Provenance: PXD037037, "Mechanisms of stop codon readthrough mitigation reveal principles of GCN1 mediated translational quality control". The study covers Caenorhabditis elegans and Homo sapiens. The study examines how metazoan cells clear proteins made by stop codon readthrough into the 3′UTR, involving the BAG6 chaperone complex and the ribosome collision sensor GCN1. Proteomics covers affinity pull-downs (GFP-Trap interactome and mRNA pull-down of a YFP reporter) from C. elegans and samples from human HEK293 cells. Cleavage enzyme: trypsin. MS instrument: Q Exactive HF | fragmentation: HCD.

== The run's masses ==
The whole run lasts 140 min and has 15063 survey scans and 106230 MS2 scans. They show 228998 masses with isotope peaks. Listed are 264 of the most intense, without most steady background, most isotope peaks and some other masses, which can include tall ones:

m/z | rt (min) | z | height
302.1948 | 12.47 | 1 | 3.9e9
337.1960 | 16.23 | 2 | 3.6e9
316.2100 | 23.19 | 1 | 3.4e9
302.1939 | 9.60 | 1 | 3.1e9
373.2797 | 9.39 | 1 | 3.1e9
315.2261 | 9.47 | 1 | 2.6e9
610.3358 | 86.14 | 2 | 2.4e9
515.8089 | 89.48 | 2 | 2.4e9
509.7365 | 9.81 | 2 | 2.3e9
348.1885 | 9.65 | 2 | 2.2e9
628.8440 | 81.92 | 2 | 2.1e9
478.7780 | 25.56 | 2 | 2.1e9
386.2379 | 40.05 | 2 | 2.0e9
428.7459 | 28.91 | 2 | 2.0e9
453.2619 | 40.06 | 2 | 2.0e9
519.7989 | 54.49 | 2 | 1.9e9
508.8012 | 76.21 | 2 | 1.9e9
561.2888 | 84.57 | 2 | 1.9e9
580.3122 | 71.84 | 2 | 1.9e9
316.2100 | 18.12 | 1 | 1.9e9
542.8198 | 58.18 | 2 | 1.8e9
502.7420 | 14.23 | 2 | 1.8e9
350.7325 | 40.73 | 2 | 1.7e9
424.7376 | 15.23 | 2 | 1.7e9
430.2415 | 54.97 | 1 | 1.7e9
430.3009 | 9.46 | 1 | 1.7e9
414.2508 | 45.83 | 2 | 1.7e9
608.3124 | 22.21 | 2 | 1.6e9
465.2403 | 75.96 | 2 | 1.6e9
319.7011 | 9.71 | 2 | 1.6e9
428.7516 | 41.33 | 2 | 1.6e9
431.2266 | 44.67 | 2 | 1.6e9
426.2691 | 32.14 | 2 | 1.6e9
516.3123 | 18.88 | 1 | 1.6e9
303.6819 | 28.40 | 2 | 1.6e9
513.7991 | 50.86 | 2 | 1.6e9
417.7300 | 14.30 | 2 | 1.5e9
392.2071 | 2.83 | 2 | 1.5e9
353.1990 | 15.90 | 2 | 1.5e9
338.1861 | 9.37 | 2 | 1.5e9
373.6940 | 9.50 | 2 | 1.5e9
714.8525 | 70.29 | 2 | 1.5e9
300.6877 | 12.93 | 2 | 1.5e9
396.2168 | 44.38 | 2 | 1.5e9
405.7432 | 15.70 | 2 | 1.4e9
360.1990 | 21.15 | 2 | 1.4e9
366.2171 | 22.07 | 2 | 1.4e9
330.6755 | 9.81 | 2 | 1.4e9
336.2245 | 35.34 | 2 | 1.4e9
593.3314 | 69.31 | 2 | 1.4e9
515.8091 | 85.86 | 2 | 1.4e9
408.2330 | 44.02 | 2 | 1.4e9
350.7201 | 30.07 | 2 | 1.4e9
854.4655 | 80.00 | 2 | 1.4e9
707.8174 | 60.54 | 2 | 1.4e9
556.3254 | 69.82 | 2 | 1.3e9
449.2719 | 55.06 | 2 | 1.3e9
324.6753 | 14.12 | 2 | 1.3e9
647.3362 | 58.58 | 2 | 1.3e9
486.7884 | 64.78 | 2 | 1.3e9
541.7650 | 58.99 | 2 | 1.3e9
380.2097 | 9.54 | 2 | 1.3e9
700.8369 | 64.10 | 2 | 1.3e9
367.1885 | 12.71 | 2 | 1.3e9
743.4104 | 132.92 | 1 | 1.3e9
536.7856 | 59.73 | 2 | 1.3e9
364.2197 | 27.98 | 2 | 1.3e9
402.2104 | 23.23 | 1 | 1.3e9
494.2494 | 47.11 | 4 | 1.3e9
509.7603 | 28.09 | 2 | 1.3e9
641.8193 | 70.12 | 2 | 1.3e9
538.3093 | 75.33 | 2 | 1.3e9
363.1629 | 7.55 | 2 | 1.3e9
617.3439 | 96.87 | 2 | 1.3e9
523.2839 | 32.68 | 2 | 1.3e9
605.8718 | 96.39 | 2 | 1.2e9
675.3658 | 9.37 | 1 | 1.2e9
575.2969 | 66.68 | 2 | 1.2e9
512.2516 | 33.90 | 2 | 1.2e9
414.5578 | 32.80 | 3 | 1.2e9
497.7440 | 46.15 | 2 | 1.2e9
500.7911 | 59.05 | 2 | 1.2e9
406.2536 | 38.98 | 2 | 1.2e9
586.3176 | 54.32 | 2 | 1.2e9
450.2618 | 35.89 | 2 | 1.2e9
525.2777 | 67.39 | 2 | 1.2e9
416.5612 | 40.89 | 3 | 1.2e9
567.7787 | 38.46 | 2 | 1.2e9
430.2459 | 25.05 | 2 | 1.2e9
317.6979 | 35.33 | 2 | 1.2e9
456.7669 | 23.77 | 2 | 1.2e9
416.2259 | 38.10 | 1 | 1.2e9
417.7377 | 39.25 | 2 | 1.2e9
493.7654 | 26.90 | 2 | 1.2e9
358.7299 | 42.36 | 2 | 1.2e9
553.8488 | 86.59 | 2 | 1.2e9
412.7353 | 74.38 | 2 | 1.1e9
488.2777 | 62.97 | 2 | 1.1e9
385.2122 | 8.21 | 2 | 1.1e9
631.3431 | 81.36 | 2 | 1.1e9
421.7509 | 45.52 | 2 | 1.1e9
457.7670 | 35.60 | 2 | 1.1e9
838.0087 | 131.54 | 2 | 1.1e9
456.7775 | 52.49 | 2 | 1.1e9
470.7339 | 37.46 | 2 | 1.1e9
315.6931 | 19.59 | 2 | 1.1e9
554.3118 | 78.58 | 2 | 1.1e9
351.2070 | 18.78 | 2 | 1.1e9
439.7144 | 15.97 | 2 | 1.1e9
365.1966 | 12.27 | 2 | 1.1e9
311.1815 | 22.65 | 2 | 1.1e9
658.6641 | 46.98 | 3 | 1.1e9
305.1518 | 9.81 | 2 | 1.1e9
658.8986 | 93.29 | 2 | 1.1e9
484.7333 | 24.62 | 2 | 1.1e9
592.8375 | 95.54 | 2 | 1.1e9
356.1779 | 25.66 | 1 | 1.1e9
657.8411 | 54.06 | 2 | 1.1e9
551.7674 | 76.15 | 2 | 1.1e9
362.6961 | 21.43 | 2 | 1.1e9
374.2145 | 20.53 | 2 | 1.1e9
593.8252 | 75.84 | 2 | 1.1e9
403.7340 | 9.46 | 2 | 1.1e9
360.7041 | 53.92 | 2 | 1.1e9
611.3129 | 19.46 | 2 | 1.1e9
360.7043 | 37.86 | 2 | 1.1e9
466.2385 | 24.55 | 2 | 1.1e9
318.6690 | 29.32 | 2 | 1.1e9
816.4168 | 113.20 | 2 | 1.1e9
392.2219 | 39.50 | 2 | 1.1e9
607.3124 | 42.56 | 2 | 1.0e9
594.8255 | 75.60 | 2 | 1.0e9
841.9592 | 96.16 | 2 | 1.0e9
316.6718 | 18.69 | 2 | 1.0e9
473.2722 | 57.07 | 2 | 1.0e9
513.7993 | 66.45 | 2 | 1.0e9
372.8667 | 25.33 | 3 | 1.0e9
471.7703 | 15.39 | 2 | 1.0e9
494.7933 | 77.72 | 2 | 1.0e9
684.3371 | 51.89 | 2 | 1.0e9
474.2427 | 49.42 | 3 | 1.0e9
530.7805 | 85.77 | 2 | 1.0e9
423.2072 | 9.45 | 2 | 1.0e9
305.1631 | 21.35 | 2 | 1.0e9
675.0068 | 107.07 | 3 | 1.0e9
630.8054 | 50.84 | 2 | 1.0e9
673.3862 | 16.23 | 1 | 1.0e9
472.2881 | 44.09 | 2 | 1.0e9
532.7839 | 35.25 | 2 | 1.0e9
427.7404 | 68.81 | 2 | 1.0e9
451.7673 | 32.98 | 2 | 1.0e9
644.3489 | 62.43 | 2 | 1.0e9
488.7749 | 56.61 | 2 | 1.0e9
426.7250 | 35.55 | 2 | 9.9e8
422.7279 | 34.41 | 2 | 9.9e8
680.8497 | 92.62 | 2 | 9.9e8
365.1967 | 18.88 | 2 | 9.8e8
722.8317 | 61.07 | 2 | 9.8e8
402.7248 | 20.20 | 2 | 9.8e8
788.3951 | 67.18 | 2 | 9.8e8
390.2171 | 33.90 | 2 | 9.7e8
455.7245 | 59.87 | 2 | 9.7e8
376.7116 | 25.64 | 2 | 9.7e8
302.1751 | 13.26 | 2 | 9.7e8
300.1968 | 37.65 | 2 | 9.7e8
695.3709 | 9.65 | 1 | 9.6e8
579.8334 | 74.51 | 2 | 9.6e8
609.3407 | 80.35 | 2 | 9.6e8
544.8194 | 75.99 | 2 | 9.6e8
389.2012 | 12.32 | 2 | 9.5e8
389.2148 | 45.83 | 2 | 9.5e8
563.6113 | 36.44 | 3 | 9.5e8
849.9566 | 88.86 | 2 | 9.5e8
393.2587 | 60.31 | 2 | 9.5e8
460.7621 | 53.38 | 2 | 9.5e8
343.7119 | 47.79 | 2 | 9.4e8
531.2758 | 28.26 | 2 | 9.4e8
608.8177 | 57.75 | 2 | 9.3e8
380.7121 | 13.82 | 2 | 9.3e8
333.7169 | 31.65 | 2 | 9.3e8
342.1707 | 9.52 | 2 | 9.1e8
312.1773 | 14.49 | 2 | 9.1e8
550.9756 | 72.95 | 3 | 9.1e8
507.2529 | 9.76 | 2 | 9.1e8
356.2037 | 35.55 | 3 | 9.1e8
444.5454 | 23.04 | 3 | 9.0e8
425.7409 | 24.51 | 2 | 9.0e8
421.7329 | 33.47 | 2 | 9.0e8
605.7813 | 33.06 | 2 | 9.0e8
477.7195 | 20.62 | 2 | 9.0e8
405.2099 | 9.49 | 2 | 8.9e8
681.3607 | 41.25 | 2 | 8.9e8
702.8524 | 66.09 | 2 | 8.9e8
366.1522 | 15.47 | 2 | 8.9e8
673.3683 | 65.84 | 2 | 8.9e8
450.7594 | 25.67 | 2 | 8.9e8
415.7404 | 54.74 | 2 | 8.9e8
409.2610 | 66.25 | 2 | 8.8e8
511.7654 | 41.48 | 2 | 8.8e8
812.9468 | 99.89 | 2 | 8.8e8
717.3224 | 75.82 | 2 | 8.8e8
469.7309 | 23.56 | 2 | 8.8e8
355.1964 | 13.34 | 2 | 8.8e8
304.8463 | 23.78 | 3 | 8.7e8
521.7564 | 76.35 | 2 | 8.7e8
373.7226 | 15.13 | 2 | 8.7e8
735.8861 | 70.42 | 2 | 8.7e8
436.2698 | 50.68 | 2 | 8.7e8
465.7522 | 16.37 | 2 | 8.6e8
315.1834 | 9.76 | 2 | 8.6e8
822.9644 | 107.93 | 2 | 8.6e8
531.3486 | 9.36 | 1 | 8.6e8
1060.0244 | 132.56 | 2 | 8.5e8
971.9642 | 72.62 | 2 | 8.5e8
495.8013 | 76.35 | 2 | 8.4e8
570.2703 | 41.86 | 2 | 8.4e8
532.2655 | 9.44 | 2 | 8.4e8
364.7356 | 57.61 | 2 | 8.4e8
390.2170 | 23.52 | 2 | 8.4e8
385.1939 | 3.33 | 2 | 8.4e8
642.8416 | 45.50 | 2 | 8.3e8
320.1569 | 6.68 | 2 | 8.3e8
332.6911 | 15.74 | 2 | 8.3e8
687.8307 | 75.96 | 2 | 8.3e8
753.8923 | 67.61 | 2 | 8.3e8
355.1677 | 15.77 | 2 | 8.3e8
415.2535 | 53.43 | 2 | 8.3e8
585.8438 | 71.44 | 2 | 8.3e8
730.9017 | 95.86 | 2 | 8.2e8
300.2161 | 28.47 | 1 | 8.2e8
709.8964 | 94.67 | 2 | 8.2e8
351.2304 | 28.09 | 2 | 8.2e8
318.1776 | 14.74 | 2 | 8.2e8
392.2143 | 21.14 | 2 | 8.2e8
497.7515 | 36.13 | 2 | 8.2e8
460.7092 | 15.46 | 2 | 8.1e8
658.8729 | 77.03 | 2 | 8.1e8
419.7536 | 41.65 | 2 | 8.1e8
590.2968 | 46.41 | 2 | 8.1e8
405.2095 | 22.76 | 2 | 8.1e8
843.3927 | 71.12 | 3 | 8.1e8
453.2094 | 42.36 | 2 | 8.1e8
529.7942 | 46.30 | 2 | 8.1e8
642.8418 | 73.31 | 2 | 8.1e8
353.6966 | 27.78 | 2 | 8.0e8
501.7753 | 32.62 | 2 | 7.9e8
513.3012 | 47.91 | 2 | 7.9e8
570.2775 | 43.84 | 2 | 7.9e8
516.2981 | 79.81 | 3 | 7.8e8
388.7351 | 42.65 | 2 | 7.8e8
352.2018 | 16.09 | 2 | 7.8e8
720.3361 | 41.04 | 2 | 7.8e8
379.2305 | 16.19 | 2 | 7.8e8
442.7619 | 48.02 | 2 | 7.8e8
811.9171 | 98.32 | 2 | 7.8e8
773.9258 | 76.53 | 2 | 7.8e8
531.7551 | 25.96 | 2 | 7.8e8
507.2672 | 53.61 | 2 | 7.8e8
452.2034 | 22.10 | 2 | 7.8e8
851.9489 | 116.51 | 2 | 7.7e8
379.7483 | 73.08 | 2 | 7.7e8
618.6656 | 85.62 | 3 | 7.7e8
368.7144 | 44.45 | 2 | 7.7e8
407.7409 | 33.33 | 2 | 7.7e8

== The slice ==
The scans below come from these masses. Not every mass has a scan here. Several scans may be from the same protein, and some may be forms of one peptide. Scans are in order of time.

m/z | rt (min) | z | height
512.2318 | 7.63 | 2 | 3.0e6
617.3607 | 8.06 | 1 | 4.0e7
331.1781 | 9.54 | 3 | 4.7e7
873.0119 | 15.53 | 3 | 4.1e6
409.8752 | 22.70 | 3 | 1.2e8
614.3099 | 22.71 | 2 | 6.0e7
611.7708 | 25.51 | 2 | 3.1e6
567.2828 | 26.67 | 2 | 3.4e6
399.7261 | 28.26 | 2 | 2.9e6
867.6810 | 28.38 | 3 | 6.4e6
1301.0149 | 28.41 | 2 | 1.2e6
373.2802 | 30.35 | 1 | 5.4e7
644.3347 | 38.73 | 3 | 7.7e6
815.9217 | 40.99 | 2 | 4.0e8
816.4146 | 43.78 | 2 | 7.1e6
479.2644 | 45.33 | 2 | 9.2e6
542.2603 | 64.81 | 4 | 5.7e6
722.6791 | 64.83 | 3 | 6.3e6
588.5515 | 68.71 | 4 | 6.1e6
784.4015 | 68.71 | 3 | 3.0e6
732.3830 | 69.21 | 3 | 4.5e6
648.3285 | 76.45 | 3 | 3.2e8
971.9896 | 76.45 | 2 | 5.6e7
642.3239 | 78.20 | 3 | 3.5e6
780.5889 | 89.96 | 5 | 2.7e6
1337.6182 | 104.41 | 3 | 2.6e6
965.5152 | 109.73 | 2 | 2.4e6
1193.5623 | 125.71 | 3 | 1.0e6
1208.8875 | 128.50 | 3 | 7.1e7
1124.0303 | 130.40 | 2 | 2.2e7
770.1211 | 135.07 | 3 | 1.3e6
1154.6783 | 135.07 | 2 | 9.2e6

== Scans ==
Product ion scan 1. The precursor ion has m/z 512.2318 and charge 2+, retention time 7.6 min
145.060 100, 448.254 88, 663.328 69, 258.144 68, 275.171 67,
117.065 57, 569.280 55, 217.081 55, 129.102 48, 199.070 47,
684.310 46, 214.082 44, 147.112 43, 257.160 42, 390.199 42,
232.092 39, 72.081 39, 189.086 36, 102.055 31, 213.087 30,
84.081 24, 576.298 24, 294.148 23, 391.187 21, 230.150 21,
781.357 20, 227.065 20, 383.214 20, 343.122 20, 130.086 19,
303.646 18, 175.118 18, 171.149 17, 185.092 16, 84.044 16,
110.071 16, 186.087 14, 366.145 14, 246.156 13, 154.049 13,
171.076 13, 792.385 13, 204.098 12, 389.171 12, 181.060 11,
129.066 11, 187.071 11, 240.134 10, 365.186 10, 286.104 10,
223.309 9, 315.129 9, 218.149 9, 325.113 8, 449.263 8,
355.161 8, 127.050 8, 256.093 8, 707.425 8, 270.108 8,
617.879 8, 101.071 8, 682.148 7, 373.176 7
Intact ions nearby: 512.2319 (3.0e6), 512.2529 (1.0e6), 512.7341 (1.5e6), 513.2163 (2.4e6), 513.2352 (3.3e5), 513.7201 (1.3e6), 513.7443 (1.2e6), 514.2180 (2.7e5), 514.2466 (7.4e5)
Annotated peaks: 147.112 y1+ +K; 275.171 y2+ +Q; 390.199 y3+ +D; 576.298 y5+ +SV; 663.328 y6+ +S; 145.060 b2+ +SG; 232.092 b3+ +S; 129.102 y1-H2O+; 130.086 y1-NH3+; 257.160 y2-H2O+; 258.144 y2-NH3+; 373.176 y3-NH3+; 127.050 b2-H2O+; 214.082 b3-H2O+; 343.122 b4-H2O+; 117.065 a2+; 204.098 a3+; 189.086 internal SE-CO; 199.070 internal SE-H2O; 217.081 internal SE; 72.081 imm V; 84.044 imm E-H2O; 84.081 imm K-NH3; 101.071 imm Q; 102.055 imm E
Best candidate: SGSESSVDQK, 0.99
Protein: Serine/arginine repetitive matrix protein 2 (SRRM2, Q9UQ35, Homo sapiens)

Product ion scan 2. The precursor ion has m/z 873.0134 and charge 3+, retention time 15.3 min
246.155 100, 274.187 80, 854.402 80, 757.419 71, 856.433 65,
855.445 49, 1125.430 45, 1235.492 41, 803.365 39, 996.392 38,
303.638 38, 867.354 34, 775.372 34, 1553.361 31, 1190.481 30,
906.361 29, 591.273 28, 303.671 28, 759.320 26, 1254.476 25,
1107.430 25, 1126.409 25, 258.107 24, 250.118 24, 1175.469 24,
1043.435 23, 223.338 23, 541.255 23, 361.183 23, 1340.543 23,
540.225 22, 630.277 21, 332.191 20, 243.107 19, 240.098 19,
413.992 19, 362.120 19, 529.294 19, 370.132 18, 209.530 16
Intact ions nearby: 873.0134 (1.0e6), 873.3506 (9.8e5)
Annotated peaks: 246.155 y2+ +AR; 361.183 y3+ +D; 591.273 y5+ +ET; 867.354 y7+ +EM(ox); 996.392 y8+ +E; 1125.430 y9+ +E; 1254.476 y10+ +E; 630.277 b5+; 759.320 b6+ +E; 906.361 b7+ +M(ox); 1107.430 b9+ +NS; 1235.492 b10+ +Q; 1190.481 y10-CH4SO+; 1043.435 b9-CH4SO+
Best candidate: ESRQEEM(ox)NSQQEEEEM(ox)ETDAR, 0.99
Protein: Splicing factor 3B subunit 2 (SF3B2, Q13435, Homo sapiens)

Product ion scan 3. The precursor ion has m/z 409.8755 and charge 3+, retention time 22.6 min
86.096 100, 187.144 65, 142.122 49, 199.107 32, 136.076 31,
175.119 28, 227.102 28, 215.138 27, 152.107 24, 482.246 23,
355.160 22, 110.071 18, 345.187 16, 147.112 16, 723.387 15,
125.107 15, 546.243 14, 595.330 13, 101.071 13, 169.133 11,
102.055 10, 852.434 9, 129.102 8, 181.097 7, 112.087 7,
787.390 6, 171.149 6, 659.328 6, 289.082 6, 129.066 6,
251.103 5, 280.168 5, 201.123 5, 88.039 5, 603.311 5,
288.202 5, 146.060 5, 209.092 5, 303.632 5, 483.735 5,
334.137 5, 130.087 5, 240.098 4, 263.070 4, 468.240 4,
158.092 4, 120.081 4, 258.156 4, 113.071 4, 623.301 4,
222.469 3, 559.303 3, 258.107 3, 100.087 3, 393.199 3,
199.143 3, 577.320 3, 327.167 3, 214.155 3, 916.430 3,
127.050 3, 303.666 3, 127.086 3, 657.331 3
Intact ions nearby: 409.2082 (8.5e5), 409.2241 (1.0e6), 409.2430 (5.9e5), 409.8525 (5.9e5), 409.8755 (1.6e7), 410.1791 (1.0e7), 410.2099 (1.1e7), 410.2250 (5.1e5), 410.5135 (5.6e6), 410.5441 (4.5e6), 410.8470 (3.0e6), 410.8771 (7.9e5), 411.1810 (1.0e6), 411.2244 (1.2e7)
Annotated peaks: 175.119 y1+ +R; 546.243 y4+ +HSM(ox); 659.328 y5+ +L; 787.390 y6+ +Q; 916.430 y7+ +E; 215.138 b2+ +LT; 158.092 y1-NH3+; 258.156 y2-CH4SO+; 345.187 y3-CH4SO+; 482.246 y4-CH4SO+; 595.330 y5-CH4SO+; 723.387 y6-CH4SO+; 852.434 y7-CH4SO+; 187.144 a2+; 355.160 internal PEQ; 468.240 internal PEQL; 86.096 imm L/I; 101.071 imm Q; 102.055 imm E; 110.071 imm H; 112.087 imm R-NH3
Best candidate: LTPEQLHSM(ox)R, 0.99
Protein: Cytochrome c oxidase assembly factor 3 homolog, mitochondrial (COA3, Q9Y2R0, Homo sapiens)

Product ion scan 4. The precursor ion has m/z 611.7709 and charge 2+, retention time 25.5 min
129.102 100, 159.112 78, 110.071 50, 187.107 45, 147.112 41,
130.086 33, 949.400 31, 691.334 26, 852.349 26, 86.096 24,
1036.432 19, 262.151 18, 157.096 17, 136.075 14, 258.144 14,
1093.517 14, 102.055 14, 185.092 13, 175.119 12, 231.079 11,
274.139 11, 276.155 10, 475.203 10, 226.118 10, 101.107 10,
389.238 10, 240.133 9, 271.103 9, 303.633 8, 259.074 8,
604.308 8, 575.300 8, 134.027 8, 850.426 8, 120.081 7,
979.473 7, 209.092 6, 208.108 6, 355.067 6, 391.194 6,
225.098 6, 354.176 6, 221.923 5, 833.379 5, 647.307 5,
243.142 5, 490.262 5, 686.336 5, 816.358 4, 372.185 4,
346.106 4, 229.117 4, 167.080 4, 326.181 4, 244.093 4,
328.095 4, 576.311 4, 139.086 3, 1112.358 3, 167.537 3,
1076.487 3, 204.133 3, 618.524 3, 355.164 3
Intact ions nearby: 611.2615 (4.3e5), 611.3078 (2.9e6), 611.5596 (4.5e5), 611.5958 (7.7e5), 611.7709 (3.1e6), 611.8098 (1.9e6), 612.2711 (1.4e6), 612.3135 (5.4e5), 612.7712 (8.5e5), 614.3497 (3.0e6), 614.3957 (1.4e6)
Annotated peaks: 175.119 y1+ +R; 262.151 y2+ +S; 391.194 y3+ +E; 490.262 y4+ +V; 852.349 y7+ +C(cam)SN(deam); 949.400 y8+ +P; 475.203 y8++; 1036.432 y9+ +S; 187.107 b2+ +SV; 274.139 b3+ +S; 159.112 a2+; 102.055 imm E
Best candidate: SVSPC(cam)SN(deam)VESR, 0.70
Protein: Serine/arginine repetitive matrix protein 2 (SRRM2, Q9UQ35, Homo sapiens), if the peptide is right

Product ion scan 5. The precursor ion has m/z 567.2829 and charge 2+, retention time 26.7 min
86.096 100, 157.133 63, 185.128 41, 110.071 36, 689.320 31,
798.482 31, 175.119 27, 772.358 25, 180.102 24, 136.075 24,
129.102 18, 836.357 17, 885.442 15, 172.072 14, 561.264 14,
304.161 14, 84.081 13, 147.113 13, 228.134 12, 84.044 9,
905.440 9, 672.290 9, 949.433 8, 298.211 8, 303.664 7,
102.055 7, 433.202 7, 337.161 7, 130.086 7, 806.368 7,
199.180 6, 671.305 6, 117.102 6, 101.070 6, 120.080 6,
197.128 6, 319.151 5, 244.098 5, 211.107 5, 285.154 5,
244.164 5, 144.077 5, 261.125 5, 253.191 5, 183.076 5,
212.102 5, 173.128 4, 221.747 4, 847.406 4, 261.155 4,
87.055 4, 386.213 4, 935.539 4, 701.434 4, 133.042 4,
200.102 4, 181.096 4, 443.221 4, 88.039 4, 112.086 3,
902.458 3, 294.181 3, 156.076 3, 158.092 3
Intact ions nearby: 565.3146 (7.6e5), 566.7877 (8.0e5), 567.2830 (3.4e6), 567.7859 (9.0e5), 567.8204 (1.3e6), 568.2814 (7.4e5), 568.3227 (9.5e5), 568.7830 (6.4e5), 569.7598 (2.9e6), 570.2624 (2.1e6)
Annotated peaks: 175.119 y1+ +R; 304.161 y2+ +E; 433.202 y3+ +E; 561.264 y4+ +Q; 689.320 y5+ +Q; 836.357 y6+ +M(ox); 949.433 y7+ +L; 185.128 b2+ +AL; 298.211 b3+ +L; 158.092 y1-NH3+; 671.305 y5-H2O+; 672.290 y5-NH3+; 772.358 y6-CH4SO+; 885.442 y7-CH4SO+; 157.133 a2+; 261.125 internal LM(ox); 84.044 imm E-H2O; 86.096 imm L/I; 101.070 imm Q; 102.055 imm E; 112.086 imm R-NH3
Best candidate: ALLM(ox)QQEER, 0.99
Protein: Splicing factor 3B subunit 2 (SF3B2, Q13435, Homo sapiens)

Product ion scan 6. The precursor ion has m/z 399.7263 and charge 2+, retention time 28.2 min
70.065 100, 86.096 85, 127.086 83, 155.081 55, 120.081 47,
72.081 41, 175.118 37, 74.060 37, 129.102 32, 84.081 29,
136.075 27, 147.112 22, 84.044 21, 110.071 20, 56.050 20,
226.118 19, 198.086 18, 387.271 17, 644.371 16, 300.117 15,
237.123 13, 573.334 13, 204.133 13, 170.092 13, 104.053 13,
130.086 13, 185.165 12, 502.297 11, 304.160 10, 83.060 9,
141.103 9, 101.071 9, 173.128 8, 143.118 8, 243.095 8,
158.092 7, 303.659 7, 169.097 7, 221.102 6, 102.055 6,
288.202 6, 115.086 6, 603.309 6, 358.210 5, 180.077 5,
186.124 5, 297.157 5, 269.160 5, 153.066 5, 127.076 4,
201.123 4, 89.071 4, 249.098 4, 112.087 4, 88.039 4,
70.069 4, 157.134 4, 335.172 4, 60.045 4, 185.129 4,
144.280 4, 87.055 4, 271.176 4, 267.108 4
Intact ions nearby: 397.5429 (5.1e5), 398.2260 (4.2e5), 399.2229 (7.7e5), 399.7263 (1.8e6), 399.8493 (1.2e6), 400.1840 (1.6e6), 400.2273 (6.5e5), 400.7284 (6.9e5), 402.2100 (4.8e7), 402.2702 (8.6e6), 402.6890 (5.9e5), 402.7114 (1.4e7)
Annotated peaks: 175.118 y1+ +R; 288.202 y2+ +I; 387.271 y3+ +V; 502.297 y4+ +D; 573.334 y5+ +A; 644.371 y6+ +A; 155.081 b2+ +GP; 226.118 b3+ +A; 297.157 b4+ +A; 158.092 y1-NH3+; 271.176 y2-NH3+; 127.086 a2+; 269.160 a4+; 141.103 internal PA-CO; 169.097 internal PA; 70.065 imm P; 72.081 imm V; 86.096 imm L/I; 88.039 imm D; 112.087 imm R-NH3
Best candidate: GPAADVIR, 0.99
Protein: Paraneoplastic antigen Ma1 (PNMA1, Q8ND90, Homo sapiens)

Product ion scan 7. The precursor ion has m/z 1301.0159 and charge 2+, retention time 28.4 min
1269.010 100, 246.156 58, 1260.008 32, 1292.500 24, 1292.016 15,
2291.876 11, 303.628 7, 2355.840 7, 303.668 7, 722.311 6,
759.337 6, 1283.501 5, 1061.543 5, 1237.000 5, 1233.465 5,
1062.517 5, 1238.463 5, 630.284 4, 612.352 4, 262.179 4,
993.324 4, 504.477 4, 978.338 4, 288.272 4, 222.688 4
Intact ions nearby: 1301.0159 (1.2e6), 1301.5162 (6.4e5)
Relative to scan 2, this peptide measures about 16.00 Da lighter. Recurring here: scan 2's b5+, b6+ and y2+. Moved by the same mass: scan 2's y10+ to 1238.463.
Annotated peaks: 246.156 y2+ +AR; 722.311 y6+; 1238.463 y10+; 630.284 b5+; 759.337 b6+ +E; 2355.840 b19+; 2291.876 b19-CH4SO+; 1269.010 prec-CH4SO++; 1292.016 prec-H2O++; 1292.500 prec-NH3++
Best candidate: ESRQEEM(ox)NSQQEEEEMETDAR, 0.85
Protein: Splicing factor 3B subunit 2 (SF3B2, Q13435, Homo sapiens)

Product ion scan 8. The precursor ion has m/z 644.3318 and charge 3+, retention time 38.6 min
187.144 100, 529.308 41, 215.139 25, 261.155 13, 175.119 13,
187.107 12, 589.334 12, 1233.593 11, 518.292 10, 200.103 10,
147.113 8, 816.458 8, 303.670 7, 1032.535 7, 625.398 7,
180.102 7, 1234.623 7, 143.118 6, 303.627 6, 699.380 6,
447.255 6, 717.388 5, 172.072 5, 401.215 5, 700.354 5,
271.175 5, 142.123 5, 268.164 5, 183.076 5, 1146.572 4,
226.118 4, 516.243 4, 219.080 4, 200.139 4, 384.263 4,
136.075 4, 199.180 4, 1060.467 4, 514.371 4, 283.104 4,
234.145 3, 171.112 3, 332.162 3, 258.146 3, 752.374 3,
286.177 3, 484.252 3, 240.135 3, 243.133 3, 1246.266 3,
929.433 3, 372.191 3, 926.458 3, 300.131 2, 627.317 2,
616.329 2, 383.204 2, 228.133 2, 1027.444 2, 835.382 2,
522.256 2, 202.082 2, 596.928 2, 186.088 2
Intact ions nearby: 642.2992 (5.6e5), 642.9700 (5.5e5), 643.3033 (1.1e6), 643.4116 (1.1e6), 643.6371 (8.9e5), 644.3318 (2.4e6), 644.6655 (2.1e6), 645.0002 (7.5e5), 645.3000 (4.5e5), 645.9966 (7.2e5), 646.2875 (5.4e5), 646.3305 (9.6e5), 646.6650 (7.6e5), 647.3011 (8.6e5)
Annotated peaks: 147.113 y1+ +K; 261.155 y2+ +N; 447.255 y3+ +K(cm); 518.292 y4+ +A; 589.334 y5+ +A; 717.388 y6+ +Q; 816.458 y7+ +V; 1032.535 y9+ +TD; 1146.572 y10+ +N; 1233.593 y11+ +S; 215.139 b2+ +TI; 286.177 b3+ +A; 700.354 y6-NH3+; 268.164 b3-H2O+; 187.144 a2+; 172.072 internal GN; 186.088 internal QG; 200.103 internal AQ; 200.139 internal NL-CO; 202.082 internal SN; 228.133 internal NL; 258.146 internal AK(cm); 300.131 internal QGN
Best candidate: TIAQGNLSNTDVQAAK(cm)NK, 0.75
Protein: Cytochrome b-c1 complex subunit 2, mitochondrial (UQCRC2, P22695, Homo sapiens), if the peptide is right

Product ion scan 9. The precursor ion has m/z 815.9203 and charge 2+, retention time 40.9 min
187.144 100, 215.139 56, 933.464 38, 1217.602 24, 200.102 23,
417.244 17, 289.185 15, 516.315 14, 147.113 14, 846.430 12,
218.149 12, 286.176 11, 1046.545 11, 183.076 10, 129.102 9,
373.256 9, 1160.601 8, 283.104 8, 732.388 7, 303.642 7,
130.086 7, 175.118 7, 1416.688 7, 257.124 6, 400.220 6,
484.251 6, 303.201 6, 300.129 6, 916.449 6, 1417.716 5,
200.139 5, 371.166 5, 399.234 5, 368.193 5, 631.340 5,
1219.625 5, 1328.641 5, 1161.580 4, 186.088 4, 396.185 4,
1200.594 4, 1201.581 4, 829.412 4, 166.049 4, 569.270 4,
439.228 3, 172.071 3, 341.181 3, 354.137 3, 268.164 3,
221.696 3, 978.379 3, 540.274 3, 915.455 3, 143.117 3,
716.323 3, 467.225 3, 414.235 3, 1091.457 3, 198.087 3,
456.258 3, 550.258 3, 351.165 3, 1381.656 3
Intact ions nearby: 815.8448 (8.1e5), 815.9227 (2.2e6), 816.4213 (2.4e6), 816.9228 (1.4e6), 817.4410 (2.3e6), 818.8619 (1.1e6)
Annotated peaks: 147.113 y1+ +K; 218.149 y2+ +A; 289.185 y3+ +A; 417.244 y4+ +Q; 516.315 y5+ +V; 631.340 y6+ +D; 732.388 y7+ +T; 846.430 y8+ +N; 933.464 y9+ +S; 1046.545 y10+ +L; 1217.602 y12+ +GN; 215.139 b2+ +TI; 286.176 b3+ +A; 414.235 b4+ +Q; 129.102 y1-H2O+; 130.086 y1-NH3+; 200.139 y2-H2O+; 399.234 y4-H2O+; 400.220 y4-NH3+; 915.455 y9-H2O+; 1200.594 y12-NH3+; 1328.641 y13-NH3+; 268.164 b3-H2O+; 187.144 a2+; 172.071 internal GN; 186.088 internal QG; 200.102 internal AQ; 257.124 internal AQG; 300.129 internal QGN; 371.166 internal AQGN
Best candidate: TIAQGNLSNTDVQAAK, 0.99
Protein: Cytochrome b-c1 complex subunit 2, mitochondrial (UQCRC2, P22695, Homo sapiens)

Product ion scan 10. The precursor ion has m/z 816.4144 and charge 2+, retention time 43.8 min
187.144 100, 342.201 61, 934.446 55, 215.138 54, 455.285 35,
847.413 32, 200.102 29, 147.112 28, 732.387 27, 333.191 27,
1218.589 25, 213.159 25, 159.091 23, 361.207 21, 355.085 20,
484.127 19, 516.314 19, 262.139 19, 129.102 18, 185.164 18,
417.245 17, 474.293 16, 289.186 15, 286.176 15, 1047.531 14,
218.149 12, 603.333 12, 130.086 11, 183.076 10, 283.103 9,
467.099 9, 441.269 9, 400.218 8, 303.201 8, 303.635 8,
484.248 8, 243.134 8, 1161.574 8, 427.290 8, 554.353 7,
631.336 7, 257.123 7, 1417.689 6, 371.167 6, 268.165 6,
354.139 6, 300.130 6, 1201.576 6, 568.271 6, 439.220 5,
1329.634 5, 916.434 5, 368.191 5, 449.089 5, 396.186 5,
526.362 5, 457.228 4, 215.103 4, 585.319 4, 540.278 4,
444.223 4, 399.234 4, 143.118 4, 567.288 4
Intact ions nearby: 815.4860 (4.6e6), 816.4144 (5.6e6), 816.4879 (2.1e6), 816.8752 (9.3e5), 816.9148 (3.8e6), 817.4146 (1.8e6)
Against scan 9, the neutral mass is about 0.99 Da heavier. The peaks in common include that scan's b3+, y1+, y2+, y3+, y4+, y5+, y6+ and y7+. Shifted by that mass: that scan's y8+ to 847.413, y9+ to 934.446, y10+ to 1047.531, y12+ to 1218.589.
Annotated peaks: 147.112 y1+ +K; 218.149 y2+ +A; 289.186 y3+ +A; 417.245 y4+ +Q; 516.314 y5+ +V; 631.336 y6+ +D; 732.387 y7+ +T; 847.413 y8+ +N(deam); 934.446 y9+ +S; 1047.531 y10+ +L; 1161.574 y11+ +N; 1218.589 y12+ +G; 1417.689 y14+ +AQ; 215.138 b2+ +TI; 286.176 b3+ +A; 129.102 y1-H2O+; 130.086 y1-NH3+; 399.234 y4-H2O+; 400.218 y4-NH3+; 916.434 y9-H2O+; 1201.576 y12-NH3+; 1329.634 y13-NH3+; 268.165 b3-H2O+; 567.288 b6-H2O+; 568.271 b6-NH3+; 187.144 a2+; 200.102 internal AQ; 215.103 internal DV; 257.123 internal AQG; 300.130 internal QGN; 371.167 internal AQGN
Best candidate: TIAQGNLSN(deam)TDVQAAK, 0.99
Protein: Cytochrome b-c1 complex subunit 2, mitochondrial (UQCRC2, P22695, Homo sapiens)

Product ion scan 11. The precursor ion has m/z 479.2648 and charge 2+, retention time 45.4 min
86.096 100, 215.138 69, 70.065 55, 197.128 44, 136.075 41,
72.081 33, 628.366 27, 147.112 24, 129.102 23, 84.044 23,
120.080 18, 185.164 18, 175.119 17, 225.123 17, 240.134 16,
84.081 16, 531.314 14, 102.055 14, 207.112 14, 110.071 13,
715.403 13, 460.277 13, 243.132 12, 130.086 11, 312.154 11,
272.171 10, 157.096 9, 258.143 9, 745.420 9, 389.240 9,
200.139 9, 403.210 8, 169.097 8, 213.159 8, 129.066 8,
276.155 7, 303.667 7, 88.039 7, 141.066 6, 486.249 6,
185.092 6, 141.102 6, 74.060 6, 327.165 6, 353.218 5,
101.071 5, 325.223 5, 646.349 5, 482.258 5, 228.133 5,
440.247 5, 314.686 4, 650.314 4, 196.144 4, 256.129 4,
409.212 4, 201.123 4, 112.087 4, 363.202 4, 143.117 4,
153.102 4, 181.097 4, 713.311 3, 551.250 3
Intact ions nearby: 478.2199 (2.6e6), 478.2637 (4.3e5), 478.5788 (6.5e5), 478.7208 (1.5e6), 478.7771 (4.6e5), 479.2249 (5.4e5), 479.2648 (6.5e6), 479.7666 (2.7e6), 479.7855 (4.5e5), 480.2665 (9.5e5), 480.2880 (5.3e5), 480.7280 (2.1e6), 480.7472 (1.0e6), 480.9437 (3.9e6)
Annotated peaks: 147.112 y1+ +K; 276.155 y2+ +E; 389.240 y3+ +L; 460.277 y4+ +A; 531.314 y5+ +A; 628.366 y6+ +P; 314.686 y6++; 715.403 y7+ +S; 243.132 b2+ +EL; 129.102 y1-H2O+; 130.086 y1-NH3+; 258.143 y2-H2O+; 225.123 b2-H2O+; 312.154 b3-H2O+; 409.212 b4-H2O+; 102.055 a1+; 215.138 a2+; 141.102 internal PA-CO; 157.096 internal SP-CO; 169.097 internal PA; 185.092 internal SP; 201.123 internal LS; 240.134 internal PAA; 256.129 internal SPA; 327.165 internal SPAA; 353.218 internal PAAL; 482.258 internal PAALE; 70.065 imm P; 84.044 imm E-H2O; 84.081 imm K-NH3; 86.096 imm L/I
Best candidate: ELSPAALEK, 0.99
Protein: Surfeit locus protein 6 (SURF6, O75683, Homo sapiens)

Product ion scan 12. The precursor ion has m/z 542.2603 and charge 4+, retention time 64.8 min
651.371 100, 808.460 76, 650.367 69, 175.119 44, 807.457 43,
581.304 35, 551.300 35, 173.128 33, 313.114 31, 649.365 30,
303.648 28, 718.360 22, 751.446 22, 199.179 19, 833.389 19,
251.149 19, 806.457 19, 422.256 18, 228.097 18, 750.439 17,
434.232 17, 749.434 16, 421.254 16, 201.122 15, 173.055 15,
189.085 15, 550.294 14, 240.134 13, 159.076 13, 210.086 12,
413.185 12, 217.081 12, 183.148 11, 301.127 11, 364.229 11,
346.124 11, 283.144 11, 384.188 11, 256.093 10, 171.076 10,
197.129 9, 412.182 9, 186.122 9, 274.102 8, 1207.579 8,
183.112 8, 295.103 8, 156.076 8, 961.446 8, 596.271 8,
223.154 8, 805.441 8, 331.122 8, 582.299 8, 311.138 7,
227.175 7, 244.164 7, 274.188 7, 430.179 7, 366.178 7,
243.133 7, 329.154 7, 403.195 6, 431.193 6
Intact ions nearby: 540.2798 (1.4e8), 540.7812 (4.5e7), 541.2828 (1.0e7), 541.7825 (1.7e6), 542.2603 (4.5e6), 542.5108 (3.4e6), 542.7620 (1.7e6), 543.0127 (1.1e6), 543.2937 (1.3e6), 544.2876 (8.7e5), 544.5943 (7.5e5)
Annotated peaks: 175.119 y1+ +R; 434.232 y4+ +TSA; 581.304 y5+ +F; 718.360 y6+ +H; 833.389 y7+ +N(deam); 961.446 y8+ +Q; 1207.579 y10+ +FV; 403.195 y10+++; 201.122 b2+ +VT; 183.112 b2-H2O+; 173.128 a2+
Best candidate: VTSEELHYFVQN(deam)HFTSAR, 0.85
Protein: Cytochrome b-c1 complex subunit 2, mitochondrial (UQCRC2, P22695, Homo sapiens)

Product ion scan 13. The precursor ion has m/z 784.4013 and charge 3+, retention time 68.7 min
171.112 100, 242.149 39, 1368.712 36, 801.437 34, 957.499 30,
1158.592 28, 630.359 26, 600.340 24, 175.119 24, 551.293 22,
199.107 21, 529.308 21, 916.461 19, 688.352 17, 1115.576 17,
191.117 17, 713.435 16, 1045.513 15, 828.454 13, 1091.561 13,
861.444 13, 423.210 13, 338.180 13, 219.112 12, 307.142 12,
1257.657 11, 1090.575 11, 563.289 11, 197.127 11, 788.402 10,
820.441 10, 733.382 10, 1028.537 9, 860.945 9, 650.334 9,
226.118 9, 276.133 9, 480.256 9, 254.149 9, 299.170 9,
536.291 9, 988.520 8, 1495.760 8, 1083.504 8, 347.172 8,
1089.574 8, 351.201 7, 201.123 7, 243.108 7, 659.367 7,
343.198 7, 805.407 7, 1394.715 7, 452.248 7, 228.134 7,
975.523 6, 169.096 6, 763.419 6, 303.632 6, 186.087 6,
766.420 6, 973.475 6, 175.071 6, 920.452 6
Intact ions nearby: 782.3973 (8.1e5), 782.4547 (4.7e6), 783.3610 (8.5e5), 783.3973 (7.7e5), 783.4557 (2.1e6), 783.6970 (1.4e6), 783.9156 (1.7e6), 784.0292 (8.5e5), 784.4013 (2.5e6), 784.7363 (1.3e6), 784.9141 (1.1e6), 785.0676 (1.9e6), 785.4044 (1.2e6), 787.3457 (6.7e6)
Annotated peaks: 175.119 y1+ +R; 338.180 y2+ +Y; 480.256 y4+ +AA; 551.293 y5+ +A; 688.352 y6+ +H; 801.437 y7+ +L; 916.461 y8+ +N(deam); 1045.513 y9+ +E; 1158.592 y10+ +I; 1257.657 y11+ +V; 1394.715 y12+ +H; 1495.760 y13+ +T; 860.945 y15++ +PQ; 171.112 b2+ +AV; 242.149 b3+ +A; 973.475 y17-NH3++; 347.172 internal AFQ; 563.289 internal PQTHV; 861.444 y15++ 13C
Best candidate: AVAFQNPQTHVIEN(deam)LHAAAYR, 0.99
Protein: Cytochrome b-c1 complex subunit 2, mitochondrial (UQCRC2, P22695, Homo sapiens)

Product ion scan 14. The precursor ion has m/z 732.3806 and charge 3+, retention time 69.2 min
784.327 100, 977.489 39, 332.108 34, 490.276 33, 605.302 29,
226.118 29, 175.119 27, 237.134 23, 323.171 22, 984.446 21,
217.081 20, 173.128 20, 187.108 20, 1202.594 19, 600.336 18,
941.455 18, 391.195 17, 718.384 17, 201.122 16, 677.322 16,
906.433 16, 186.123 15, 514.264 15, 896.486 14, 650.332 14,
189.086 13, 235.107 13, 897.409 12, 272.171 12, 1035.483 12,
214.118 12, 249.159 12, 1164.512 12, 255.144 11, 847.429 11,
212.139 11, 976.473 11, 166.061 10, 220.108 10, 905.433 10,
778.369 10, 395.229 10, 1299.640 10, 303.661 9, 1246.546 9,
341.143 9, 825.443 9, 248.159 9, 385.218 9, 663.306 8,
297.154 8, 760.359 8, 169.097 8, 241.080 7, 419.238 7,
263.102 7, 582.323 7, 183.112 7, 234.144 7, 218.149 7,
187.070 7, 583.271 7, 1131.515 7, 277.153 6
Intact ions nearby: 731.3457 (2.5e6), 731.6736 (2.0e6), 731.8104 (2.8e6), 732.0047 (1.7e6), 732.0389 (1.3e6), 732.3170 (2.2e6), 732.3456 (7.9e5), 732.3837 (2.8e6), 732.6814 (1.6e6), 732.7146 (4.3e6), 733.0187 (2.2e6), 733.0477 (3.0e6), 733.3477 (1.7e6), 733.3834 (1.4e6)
Annotated peaks: 248.159 y2+ +TK; 395.229 y3+ +F; 977.489 y8+; 1202.594 y10+ +PQ; 1299.640 y11+ +P; 650.332 y11++; 600.336 b6+; 825.443 b9+ +PAG; 896.486 b10+ +A; 582.323 b6-H2O+
Best candidate: VK(cm)ATAAPAGAPPQPQDLEFTK, 0.35
Protein: Cytochrome b-c1 complex subunit 2, mitochondrial (UQCRC2, P22695, Homo sapiens), if the peptide is right

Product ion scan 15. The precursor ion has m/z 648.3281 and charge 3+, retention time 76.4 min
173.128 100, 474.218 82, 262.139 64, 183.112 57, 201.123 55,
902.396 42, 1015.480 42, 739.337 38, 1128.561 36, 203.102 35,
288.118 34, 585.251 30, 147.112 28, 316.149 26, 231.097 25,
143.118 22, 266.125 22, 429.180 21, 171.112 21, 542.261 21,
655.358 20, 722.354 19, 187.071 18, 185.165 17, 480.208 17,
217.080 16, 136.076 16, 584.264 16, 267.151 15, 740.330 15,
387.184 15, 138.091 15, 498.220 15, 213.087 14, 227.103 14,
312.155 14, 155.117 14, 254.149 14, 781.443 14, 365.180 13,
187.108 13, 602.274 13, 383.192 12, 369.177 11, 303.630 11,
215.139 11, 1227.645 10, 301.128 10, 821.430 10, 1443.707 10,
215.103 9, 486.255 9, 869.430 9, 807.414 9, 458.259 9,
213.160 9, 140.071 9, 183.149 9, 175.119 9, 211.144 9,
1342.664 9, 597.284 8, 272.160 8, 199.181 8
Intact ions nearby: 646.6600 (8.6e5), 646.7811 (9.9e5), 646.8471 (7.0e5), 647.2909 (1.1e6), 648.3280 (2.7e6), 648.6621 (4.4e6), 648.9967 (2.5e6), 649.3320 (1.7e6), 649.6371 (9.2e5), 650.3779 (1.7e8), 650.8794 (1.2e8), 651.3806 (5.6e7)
Annotated peaks: 147.112 y1+ +K; 262.139 y2+ +D; 474.218 y4+ +PD; 602.274 y5+ +Q; 739.337 y6+ +H; 902.396 y7+ +Y; 1015.480 y8+ +L; 1128.561 y9+ +I; 1227.645 y10+ +V; 1342.664 y11+ +D; 1443.707 y12+ +T; 722.354 y12++; 807.414 y14++ +GL; 201.123 b2+ +VT; 387.184 b4+ +EG; 584.264 y5-H2O+; 585.251 y5-NH3+; 183.112 b2-H2O+; 312.155 b3-H2O+; 369.177 b4-H2O+; 173.128 a2+; 143.118 internal GL-CO; 171.112 internal GL; 185.165 internal VI-CO; 187.071 internal EG; 187.108 internal DV-CO; 203.102 internal TE-CO; 213.087 internal PD; 213.160 internal VI; 215.103 internal DV; 215.139 internal LT; 217.080 internal TD; 231.097 internal TE; 254.149 internal GLT-H2O; 266.125 internal HQ; 272.160 internal GLT; 288.118 internal TEG; 301.128 internal YH; 316.149 internal TDV; 136.076 imm Y
Best candidate: VTEGLTDVILYHQPDDK, 0.99
Protein: Heterogeneous nuclear ribonucleoprotein Q (SYNCRIP, O60506, Homo sapiens)

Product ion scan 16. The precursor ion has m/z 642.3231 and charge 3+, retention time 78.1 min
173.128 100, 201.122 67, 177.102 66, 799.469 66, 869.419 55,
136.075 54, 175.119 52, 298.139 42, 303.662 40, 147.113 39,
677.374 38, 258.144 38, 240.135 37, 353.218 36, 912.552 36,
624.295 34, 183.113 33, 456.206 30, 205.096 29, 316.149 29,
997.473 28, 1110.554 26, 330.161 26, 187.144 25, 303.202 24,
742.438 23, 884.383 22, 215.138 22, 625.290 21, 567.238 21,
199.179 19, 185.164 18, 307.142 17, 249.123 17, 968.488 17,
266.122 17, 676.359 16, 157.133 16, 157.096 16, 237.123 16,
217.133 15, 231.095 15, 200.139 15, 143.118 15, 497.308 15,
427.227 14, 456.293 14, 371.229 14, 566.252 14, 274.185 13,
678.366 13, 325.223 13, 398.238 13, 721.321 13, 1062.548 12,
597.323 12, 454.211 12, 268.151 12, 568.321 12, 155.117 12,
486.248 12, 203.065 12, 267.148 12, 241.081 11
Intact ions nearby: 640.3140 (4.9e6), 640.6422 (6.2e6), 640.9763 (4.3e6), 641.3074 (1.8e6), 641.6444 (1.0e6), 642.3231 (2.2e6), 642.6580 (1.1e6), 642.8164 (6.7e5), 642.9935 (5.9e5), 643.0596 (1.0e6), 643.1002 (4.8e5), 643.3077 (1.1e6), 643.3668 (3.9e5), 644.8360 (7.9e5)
Annotated peaks: 147.113 y1+ +K; 456.206 y4+ +PDD(-h2o); 721.321 y6+ +HQ; 884.383 y7+ +Y; 997.473 y8+ +L; 1110.554 y9+ +I; 201.122 b2+ +VT; 330.161 b3+ +E; 566.252 y5-H2O+; 567.238 y5-NH3+; 183.113 b2-H2O+; 173.128 a2+; 298.139 internal TDV-H2O; 316.149 internal TDV; 136.075 imm Y
Best candidate: VTEGLTDVILYHQPDD(-h2o)K, 0.45; VTEGLTDVILYHQPD(-h2o)DK, 0.45
Protein: Heterogeneous nuclear ribonucleoprotein Q (SYNCRIP, O60506, Homo sapiens)

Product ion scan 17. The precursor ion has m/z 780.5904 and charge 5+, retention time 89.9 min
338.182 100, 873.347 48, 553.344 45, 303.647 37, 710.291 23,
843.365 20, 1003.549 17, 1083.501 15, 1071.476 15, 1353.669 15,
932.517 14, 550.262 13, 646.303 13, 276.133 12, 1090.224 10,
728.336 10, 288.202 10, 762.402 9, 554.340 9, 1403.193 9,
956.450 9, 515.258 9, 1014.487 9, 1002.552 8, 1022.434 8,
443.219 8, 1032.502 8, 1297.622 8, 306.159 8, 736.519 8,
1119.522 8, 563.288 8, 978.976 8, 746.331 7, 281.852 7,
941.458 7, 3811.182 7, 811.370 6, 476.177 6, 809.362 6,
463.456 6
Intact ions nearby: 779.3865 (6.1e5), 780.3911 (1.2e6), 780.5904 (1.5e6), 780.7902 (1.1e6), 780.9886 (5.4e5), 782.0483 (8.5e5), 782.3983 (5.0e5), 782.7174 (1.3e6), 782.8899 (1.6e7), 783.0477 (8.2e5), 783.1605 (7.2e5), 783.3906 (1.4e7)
Annotated peaks: 338.182 y2+ +YR; 550.262 y4+ +PD; 710.291 y5+ +C(cam); 873.347 y6+ +Y; 1083.501 y8+ +PL; 978.976 y16++; 1014.487 y17++ +A; 1353.669 y23++; 1403.193 y24++ +V; 1090.224 y28+++; 276.133 internal FQ
Best candidate: AVAFQNPQTHVIEN(deam)LHAAAYRNALANPLYC(cam)PDYR, 0.50; AVAFQNPQTHVIENLHAAAYRNALANPLYC(cam)PDYR at M+1, 0.35
Protein: Cytochrome b-c1 complex subunit 2, mitochondrial (UQCRC2, P22695, Homo sapiens)

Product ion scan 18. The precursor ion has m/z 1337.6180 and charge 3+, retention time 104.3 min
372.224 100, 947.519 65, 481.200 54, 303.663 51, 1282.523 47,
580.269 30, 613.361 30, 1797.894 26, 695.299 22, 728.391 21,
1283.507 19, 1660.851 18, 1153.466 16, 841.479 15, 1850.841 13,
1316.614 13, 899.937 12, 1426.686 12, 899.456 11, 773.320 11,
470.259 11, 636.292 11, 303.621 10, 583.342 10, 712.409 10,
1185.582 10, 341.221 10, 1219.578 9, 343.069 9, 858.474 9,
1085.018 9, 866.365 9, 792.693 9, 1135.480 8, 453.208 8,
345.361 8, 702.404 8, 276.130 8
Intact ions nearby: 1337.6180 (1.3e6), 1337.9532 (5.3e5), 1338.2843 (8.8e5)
Annotated peaks: nothing assigned
Best candidate: no reliable match

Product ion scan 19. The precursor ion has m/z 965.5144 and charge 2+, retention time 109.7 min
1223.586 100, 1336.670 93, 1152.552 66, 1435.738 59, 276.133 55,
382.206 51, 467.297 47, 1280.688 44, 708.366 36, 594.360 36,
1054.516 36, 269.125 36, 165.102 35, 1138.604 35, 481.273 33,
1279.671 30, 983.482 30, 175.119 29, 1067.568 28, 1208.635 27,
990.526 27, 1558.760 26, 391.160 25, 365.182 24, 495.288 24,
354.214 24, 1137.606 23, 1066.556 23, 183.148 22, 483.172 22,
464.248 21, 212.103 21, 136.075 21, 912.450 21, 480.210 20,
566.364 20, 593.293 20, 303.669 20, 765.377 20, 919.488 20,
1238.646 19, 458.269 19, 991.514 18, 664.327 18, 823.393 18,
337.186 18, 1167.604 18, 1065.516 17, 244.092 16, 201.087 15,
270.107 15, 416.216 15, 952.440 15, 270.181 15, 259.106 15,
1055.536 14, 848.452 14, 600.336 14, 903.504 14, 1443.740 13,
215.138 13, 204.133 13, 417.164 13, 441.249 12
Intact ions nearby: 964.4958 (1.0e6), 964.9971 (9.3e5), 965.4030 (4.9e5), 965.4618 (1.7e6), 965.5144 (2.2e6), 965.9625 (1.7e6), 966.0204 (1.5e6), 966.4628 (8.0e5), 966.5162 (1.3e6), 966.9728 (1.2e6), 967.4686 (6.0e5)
Annotated peaks: 175.119 y1+ +R; 458.269 y4+ +PVS; 708.366 y6+ +YS; 823.393 y7+ +N(deam); 952.440 y8+ +E; 1065.516 y9+ +L; 1152.552 y10+ +S; 1223.586 y11+ +A; 1336.670 y12+ +I; 1435.738 y13+ +V; 382.206 b4+; 495.288 b5+ +L; 594.360 b6+ +V; 441.249 y4-NH3+; 365.182 b4-NH3+; 183.148 a2+; 354.214 a4+; 467.297 a5+; 566.364 a6+; 269.125 internal PNG; 270.181 internal GLV; 481.273 internal PNGLV; 136.075 imm Y
Best candidate: LPNGLVIASLEN(deam)YSPVSR, 0.99
Protein: Cytochrome b-c1 complex subunit 2, mitochondrial (UQCRC2, P22695, Homo sapiens)

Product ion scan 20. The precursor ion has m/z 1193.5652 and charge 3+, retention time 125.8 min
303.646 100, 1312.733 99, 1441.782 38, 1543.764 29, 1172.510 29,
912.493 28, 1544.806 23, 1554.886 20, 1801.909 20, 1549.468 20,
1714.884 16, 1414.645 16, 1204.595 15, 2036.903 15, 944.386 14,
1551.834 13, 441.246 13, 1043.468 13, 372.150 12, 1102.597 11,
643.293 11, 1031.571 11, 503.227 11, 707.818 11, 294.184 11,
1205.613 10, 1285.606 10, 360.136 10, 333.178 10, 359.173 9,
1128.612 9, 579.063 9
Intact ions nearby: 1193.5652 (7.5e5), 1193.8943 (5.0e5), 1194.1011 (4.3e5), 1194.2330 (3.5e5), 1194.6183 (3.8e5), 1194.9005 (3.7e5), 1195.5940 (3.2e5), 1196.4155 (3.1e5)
Annotated peaks: 294.184 y2+ +FK; 441.246 y3+ +F; 912.493 y7+; 1204.595 y9+ +YE; 1543.764 y12+ +PEI; 503.227 b5+; 944.386 b10+; 1043.468 b11+ +V; 1172.510 b12+ +E; 1285.606 b13+ +I; 643.293 b13++; 1414.645 b14+ +E; 707.818 b14++; 360.136 internal TEE
Best candidate: SRGSDSPAADVEIEYVTEEPEIYEPNFIFFK, 0.90
Protein: Splicing factor 3B subunit 2 (SF3B2, Q13435, Homo sapiens)

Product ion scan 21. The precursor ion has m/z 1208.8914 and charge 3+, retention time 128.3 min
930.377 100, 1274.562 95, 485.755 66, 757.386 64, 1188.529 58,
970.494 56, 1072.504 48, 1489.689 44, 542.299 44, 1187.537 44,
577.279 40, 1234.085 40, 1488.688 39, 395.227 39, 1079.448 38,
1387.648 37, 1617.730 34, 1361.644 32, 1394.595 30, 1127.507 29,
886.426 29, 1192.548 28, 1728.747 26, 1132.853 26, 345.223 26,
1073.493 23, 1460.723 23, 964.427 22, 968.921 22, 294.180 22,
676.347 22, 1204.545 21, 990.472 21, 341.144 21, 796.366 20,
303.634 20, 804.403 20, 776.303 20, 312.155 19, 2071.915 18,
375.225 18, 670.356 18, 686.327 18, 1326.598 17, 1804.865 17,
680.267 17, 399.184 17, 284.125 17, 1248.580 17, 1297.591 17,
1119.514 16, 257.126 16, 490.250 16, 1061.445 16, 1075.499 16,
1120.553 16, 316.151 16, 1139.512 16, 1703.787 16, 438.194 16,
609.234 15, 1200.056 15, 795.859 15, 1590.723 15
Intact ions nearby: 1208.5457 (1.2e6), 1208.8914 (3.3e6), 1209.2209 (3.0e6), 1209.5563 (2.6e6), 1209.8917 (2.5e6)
Annotated peaks: 375.225 y3+ +VEK; 490.250 y4+ +D; 577.279 y5+ +S; 676.347 y6+ +V; 804.403 y7+ +Q; 990.472 y8+ +W; 1119.514 y9+ +E; 1248.580 y10+ +E; 1361.644 y11+ +L; 1460.723 y12+ +V; 1703.787 y14+ +NE; 1804.865 y15+ +T; 1234.085 y20++; 1132.853 y29+++
Best candidate: DIPGPGEETFDPWLEHTNEVLEEWQVSDVEK, 0.90
Protein: Paraneoplastic antigen Ma1 (PNMA1, Q8ND90, Homo sapiens)
Likely co-fragmented peptide: EALKDEYDDLSDLTAAQQETLSDWESQFTFK [z=3] - 294.180 y2+; 395.227 y3+; 670.356 y5+; 686.327 b6+; 757.386 y6+; 886.426 y7+; 964.427 b8+; 1072.504 y8+; 1079.448 b9+; 1187.537 y9+; 1274.562 y10+; 1387.648 y11+; 1394.595 b12+; 1488.688 y12+; 1617.730 y13+

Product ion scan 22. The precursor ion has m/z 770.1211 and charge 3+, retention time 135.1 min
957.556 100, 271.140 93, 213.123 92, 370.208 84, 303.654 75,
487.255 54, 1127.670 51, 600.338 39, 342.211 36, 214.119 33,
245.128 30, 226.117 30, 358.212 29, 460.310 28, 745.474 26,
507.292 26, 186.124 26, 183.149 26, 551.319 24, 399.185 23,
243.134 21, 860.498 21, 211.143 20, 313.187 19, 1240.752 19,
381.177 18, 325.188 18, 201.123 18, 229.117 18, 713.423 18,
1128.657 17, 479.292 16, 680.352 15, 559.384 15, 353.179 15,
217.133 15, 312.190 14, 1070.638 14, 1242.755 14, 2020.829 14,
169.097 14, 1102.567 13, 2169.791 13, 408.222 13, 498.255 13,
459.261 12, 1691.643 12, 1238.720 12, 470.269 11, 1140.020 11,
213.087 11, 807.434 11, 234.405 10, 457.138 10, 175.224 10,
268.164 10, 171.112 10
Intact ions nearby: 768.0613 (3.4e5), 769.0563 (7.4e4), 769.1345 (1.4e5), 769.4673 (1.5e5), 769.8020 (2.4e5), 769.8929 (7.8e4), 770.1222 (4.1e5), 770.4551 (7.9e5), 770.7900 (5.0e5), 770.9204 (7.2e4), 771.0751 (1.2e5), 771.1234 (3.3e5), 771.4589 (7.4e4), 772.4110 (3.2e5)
Annotated peaks: 460.310 y4+; 559.384 y5+ +V; 745.474 y7+ +SV; 860.498 y8+ +D; 957.556 y9+ +P; 479.292 y9++; 1070.638 y10+ +L; 1127.670 y11+ +G; 1240.752 y12+ +I; 271.140 b3+ +GVN; 370.208 b4+ +V; 1238.720 b12+; 353.179 b4-NH3+; 342.211 a4+; 268.164 internal GLP; 313.187 internal VNV; 358.212 internal PFL; 399.185 internal PDSV; 487.255 internal PFLE; 498.255 internal PDSVV; 600.338 internal PFLEL; 713.423 internal PFLELI
Best candidate: GVNVVPFLELIGLPDSVVSILK, 0.90
Protein: Protein FAM210A (FAM210A, Q96ND0, Homo sapiens)

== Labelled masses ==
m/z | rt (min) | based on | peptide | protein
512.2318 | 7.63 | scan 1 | SGSESSVDQK | SRRM2
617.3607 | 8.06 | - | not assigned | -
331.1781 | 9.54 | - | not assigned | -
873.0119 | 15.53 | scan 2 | ESRQEEM(ox)NSQQEEEEM(ox)ETDAR | SF3B2
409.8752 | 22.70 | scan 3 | LTPEQLHSM(ox)R | COA3
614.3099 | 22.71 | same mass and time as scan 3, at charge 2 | LTPEQLHSM(ox)R | COA3
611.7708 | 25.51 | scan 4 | SVSPC(cam)SN(deam)VESR (uncertain) | SRRM2, if the peptide is right
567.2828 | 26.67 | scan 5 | ALLM(ox)QQEER | SF3B2
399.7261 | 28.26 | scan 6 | GPAADVIR | PNMA1
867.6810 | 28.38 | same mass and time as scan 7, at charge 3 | ESRQEEM(ox)NSQQEEEEMETDAR | SF3B2
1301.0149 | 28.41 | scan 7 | ESRQEEM(ox)NSQQEEEEMETDAR | SF3B2
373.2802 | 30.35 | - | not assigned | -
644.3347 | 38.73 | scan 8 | TIAQGNLSNTDVQAAK(cm)NK (uncertain) | UQCRC2, if the peptide is right
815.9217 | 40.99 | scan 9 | TIAQGNLSNTDVQAAK | UQCRC2
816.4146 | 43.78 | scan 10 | TIAQGNLSN(deam)TDVQAAK | UQCRC2
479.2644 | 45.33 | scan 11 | ELSPAALEK | SURF6
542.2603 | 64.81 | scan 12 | VTSEELHYFVQN(deam)HFTSAR | UQCRC2
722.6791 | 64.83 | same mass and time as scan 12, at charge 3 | VTSEELHYFVQN(deam)HFTSAR | UQCRC2
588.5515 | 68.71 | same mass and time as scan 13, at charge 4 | AVAFQNPQTHVIEN(deam)LHAAAYR | UQCRC2
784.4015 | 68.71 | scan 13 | AVAFQNPQTHVIEN(deam)LHAAAYR | UQCRC2
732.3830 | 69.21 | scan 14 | VK(cm)ATAAPAGAPPQPQDLEFTK (only a guess) | UQCRC2, if the peptide is right
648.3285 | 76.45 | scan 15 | VTEGLTDVILYHQPDDK | SYNCRIP
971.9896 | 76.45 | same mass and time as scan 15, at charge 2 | VTEGLTDVILYHQPDDK | SYNCRIP
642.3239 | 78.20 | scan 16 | VTEGLTDVILYHQPDD(-h2o)K (site uncertain) | SYNCRIP
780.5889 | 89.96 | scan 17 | AVAFQNPQTHVIEN(deam)LHAAAYRNALANPLYC(cam)PDYR (uncertain) | UQCRC2
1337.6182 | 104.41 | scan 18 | not assigned | -
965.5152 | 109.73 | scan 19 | LPNGLVIASLEN(deam)YSPVSR | UQCRC2
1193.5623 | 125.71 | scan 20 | SRGSDSPAADVEIEYVTEEPEIYEPNFIFFK | SF3B2
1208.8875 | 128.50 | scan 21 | DIPGPGEETFDPWLEHTNEVLEEWQVSDVEK | PNMA1
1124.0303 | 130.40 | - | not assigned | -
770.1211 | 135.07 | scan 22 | GVNVVPFLELIGLPDSVVSILK | FAM210A
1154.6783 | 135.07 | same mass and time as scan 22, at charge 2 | GVNVVPFLELIGLPDSVVSILK | FAM210A

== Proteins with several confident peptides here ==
- Scans 2, 5, 7 and 20: 3 peptides of Splicing factor 3B subunit 2 (SF3B2, Q13435, Homo sapiens). These scans cover residues 155-163, 281-301 and 357-387 of its 895 residues.
- Scans 6 and 21: 2 peptides of Paraneoplastic antigen Ma1 (PNMA1, Q8ND90, Homo sapiens). These scans cover residues 168-198 and 208-215 of its 353 residues.
- Scans 9, 10, 12, 13, 17 and 19: 5 peptides of Cytochrome b-c1 complex subunit 2, mitochondrial (UQCRC2, P22695, Homo sapiens). These scans cover residues 43-60, 163-196, 200-217 and 360-375 of its 453 residues. Scans 8 and 14 may belong here too.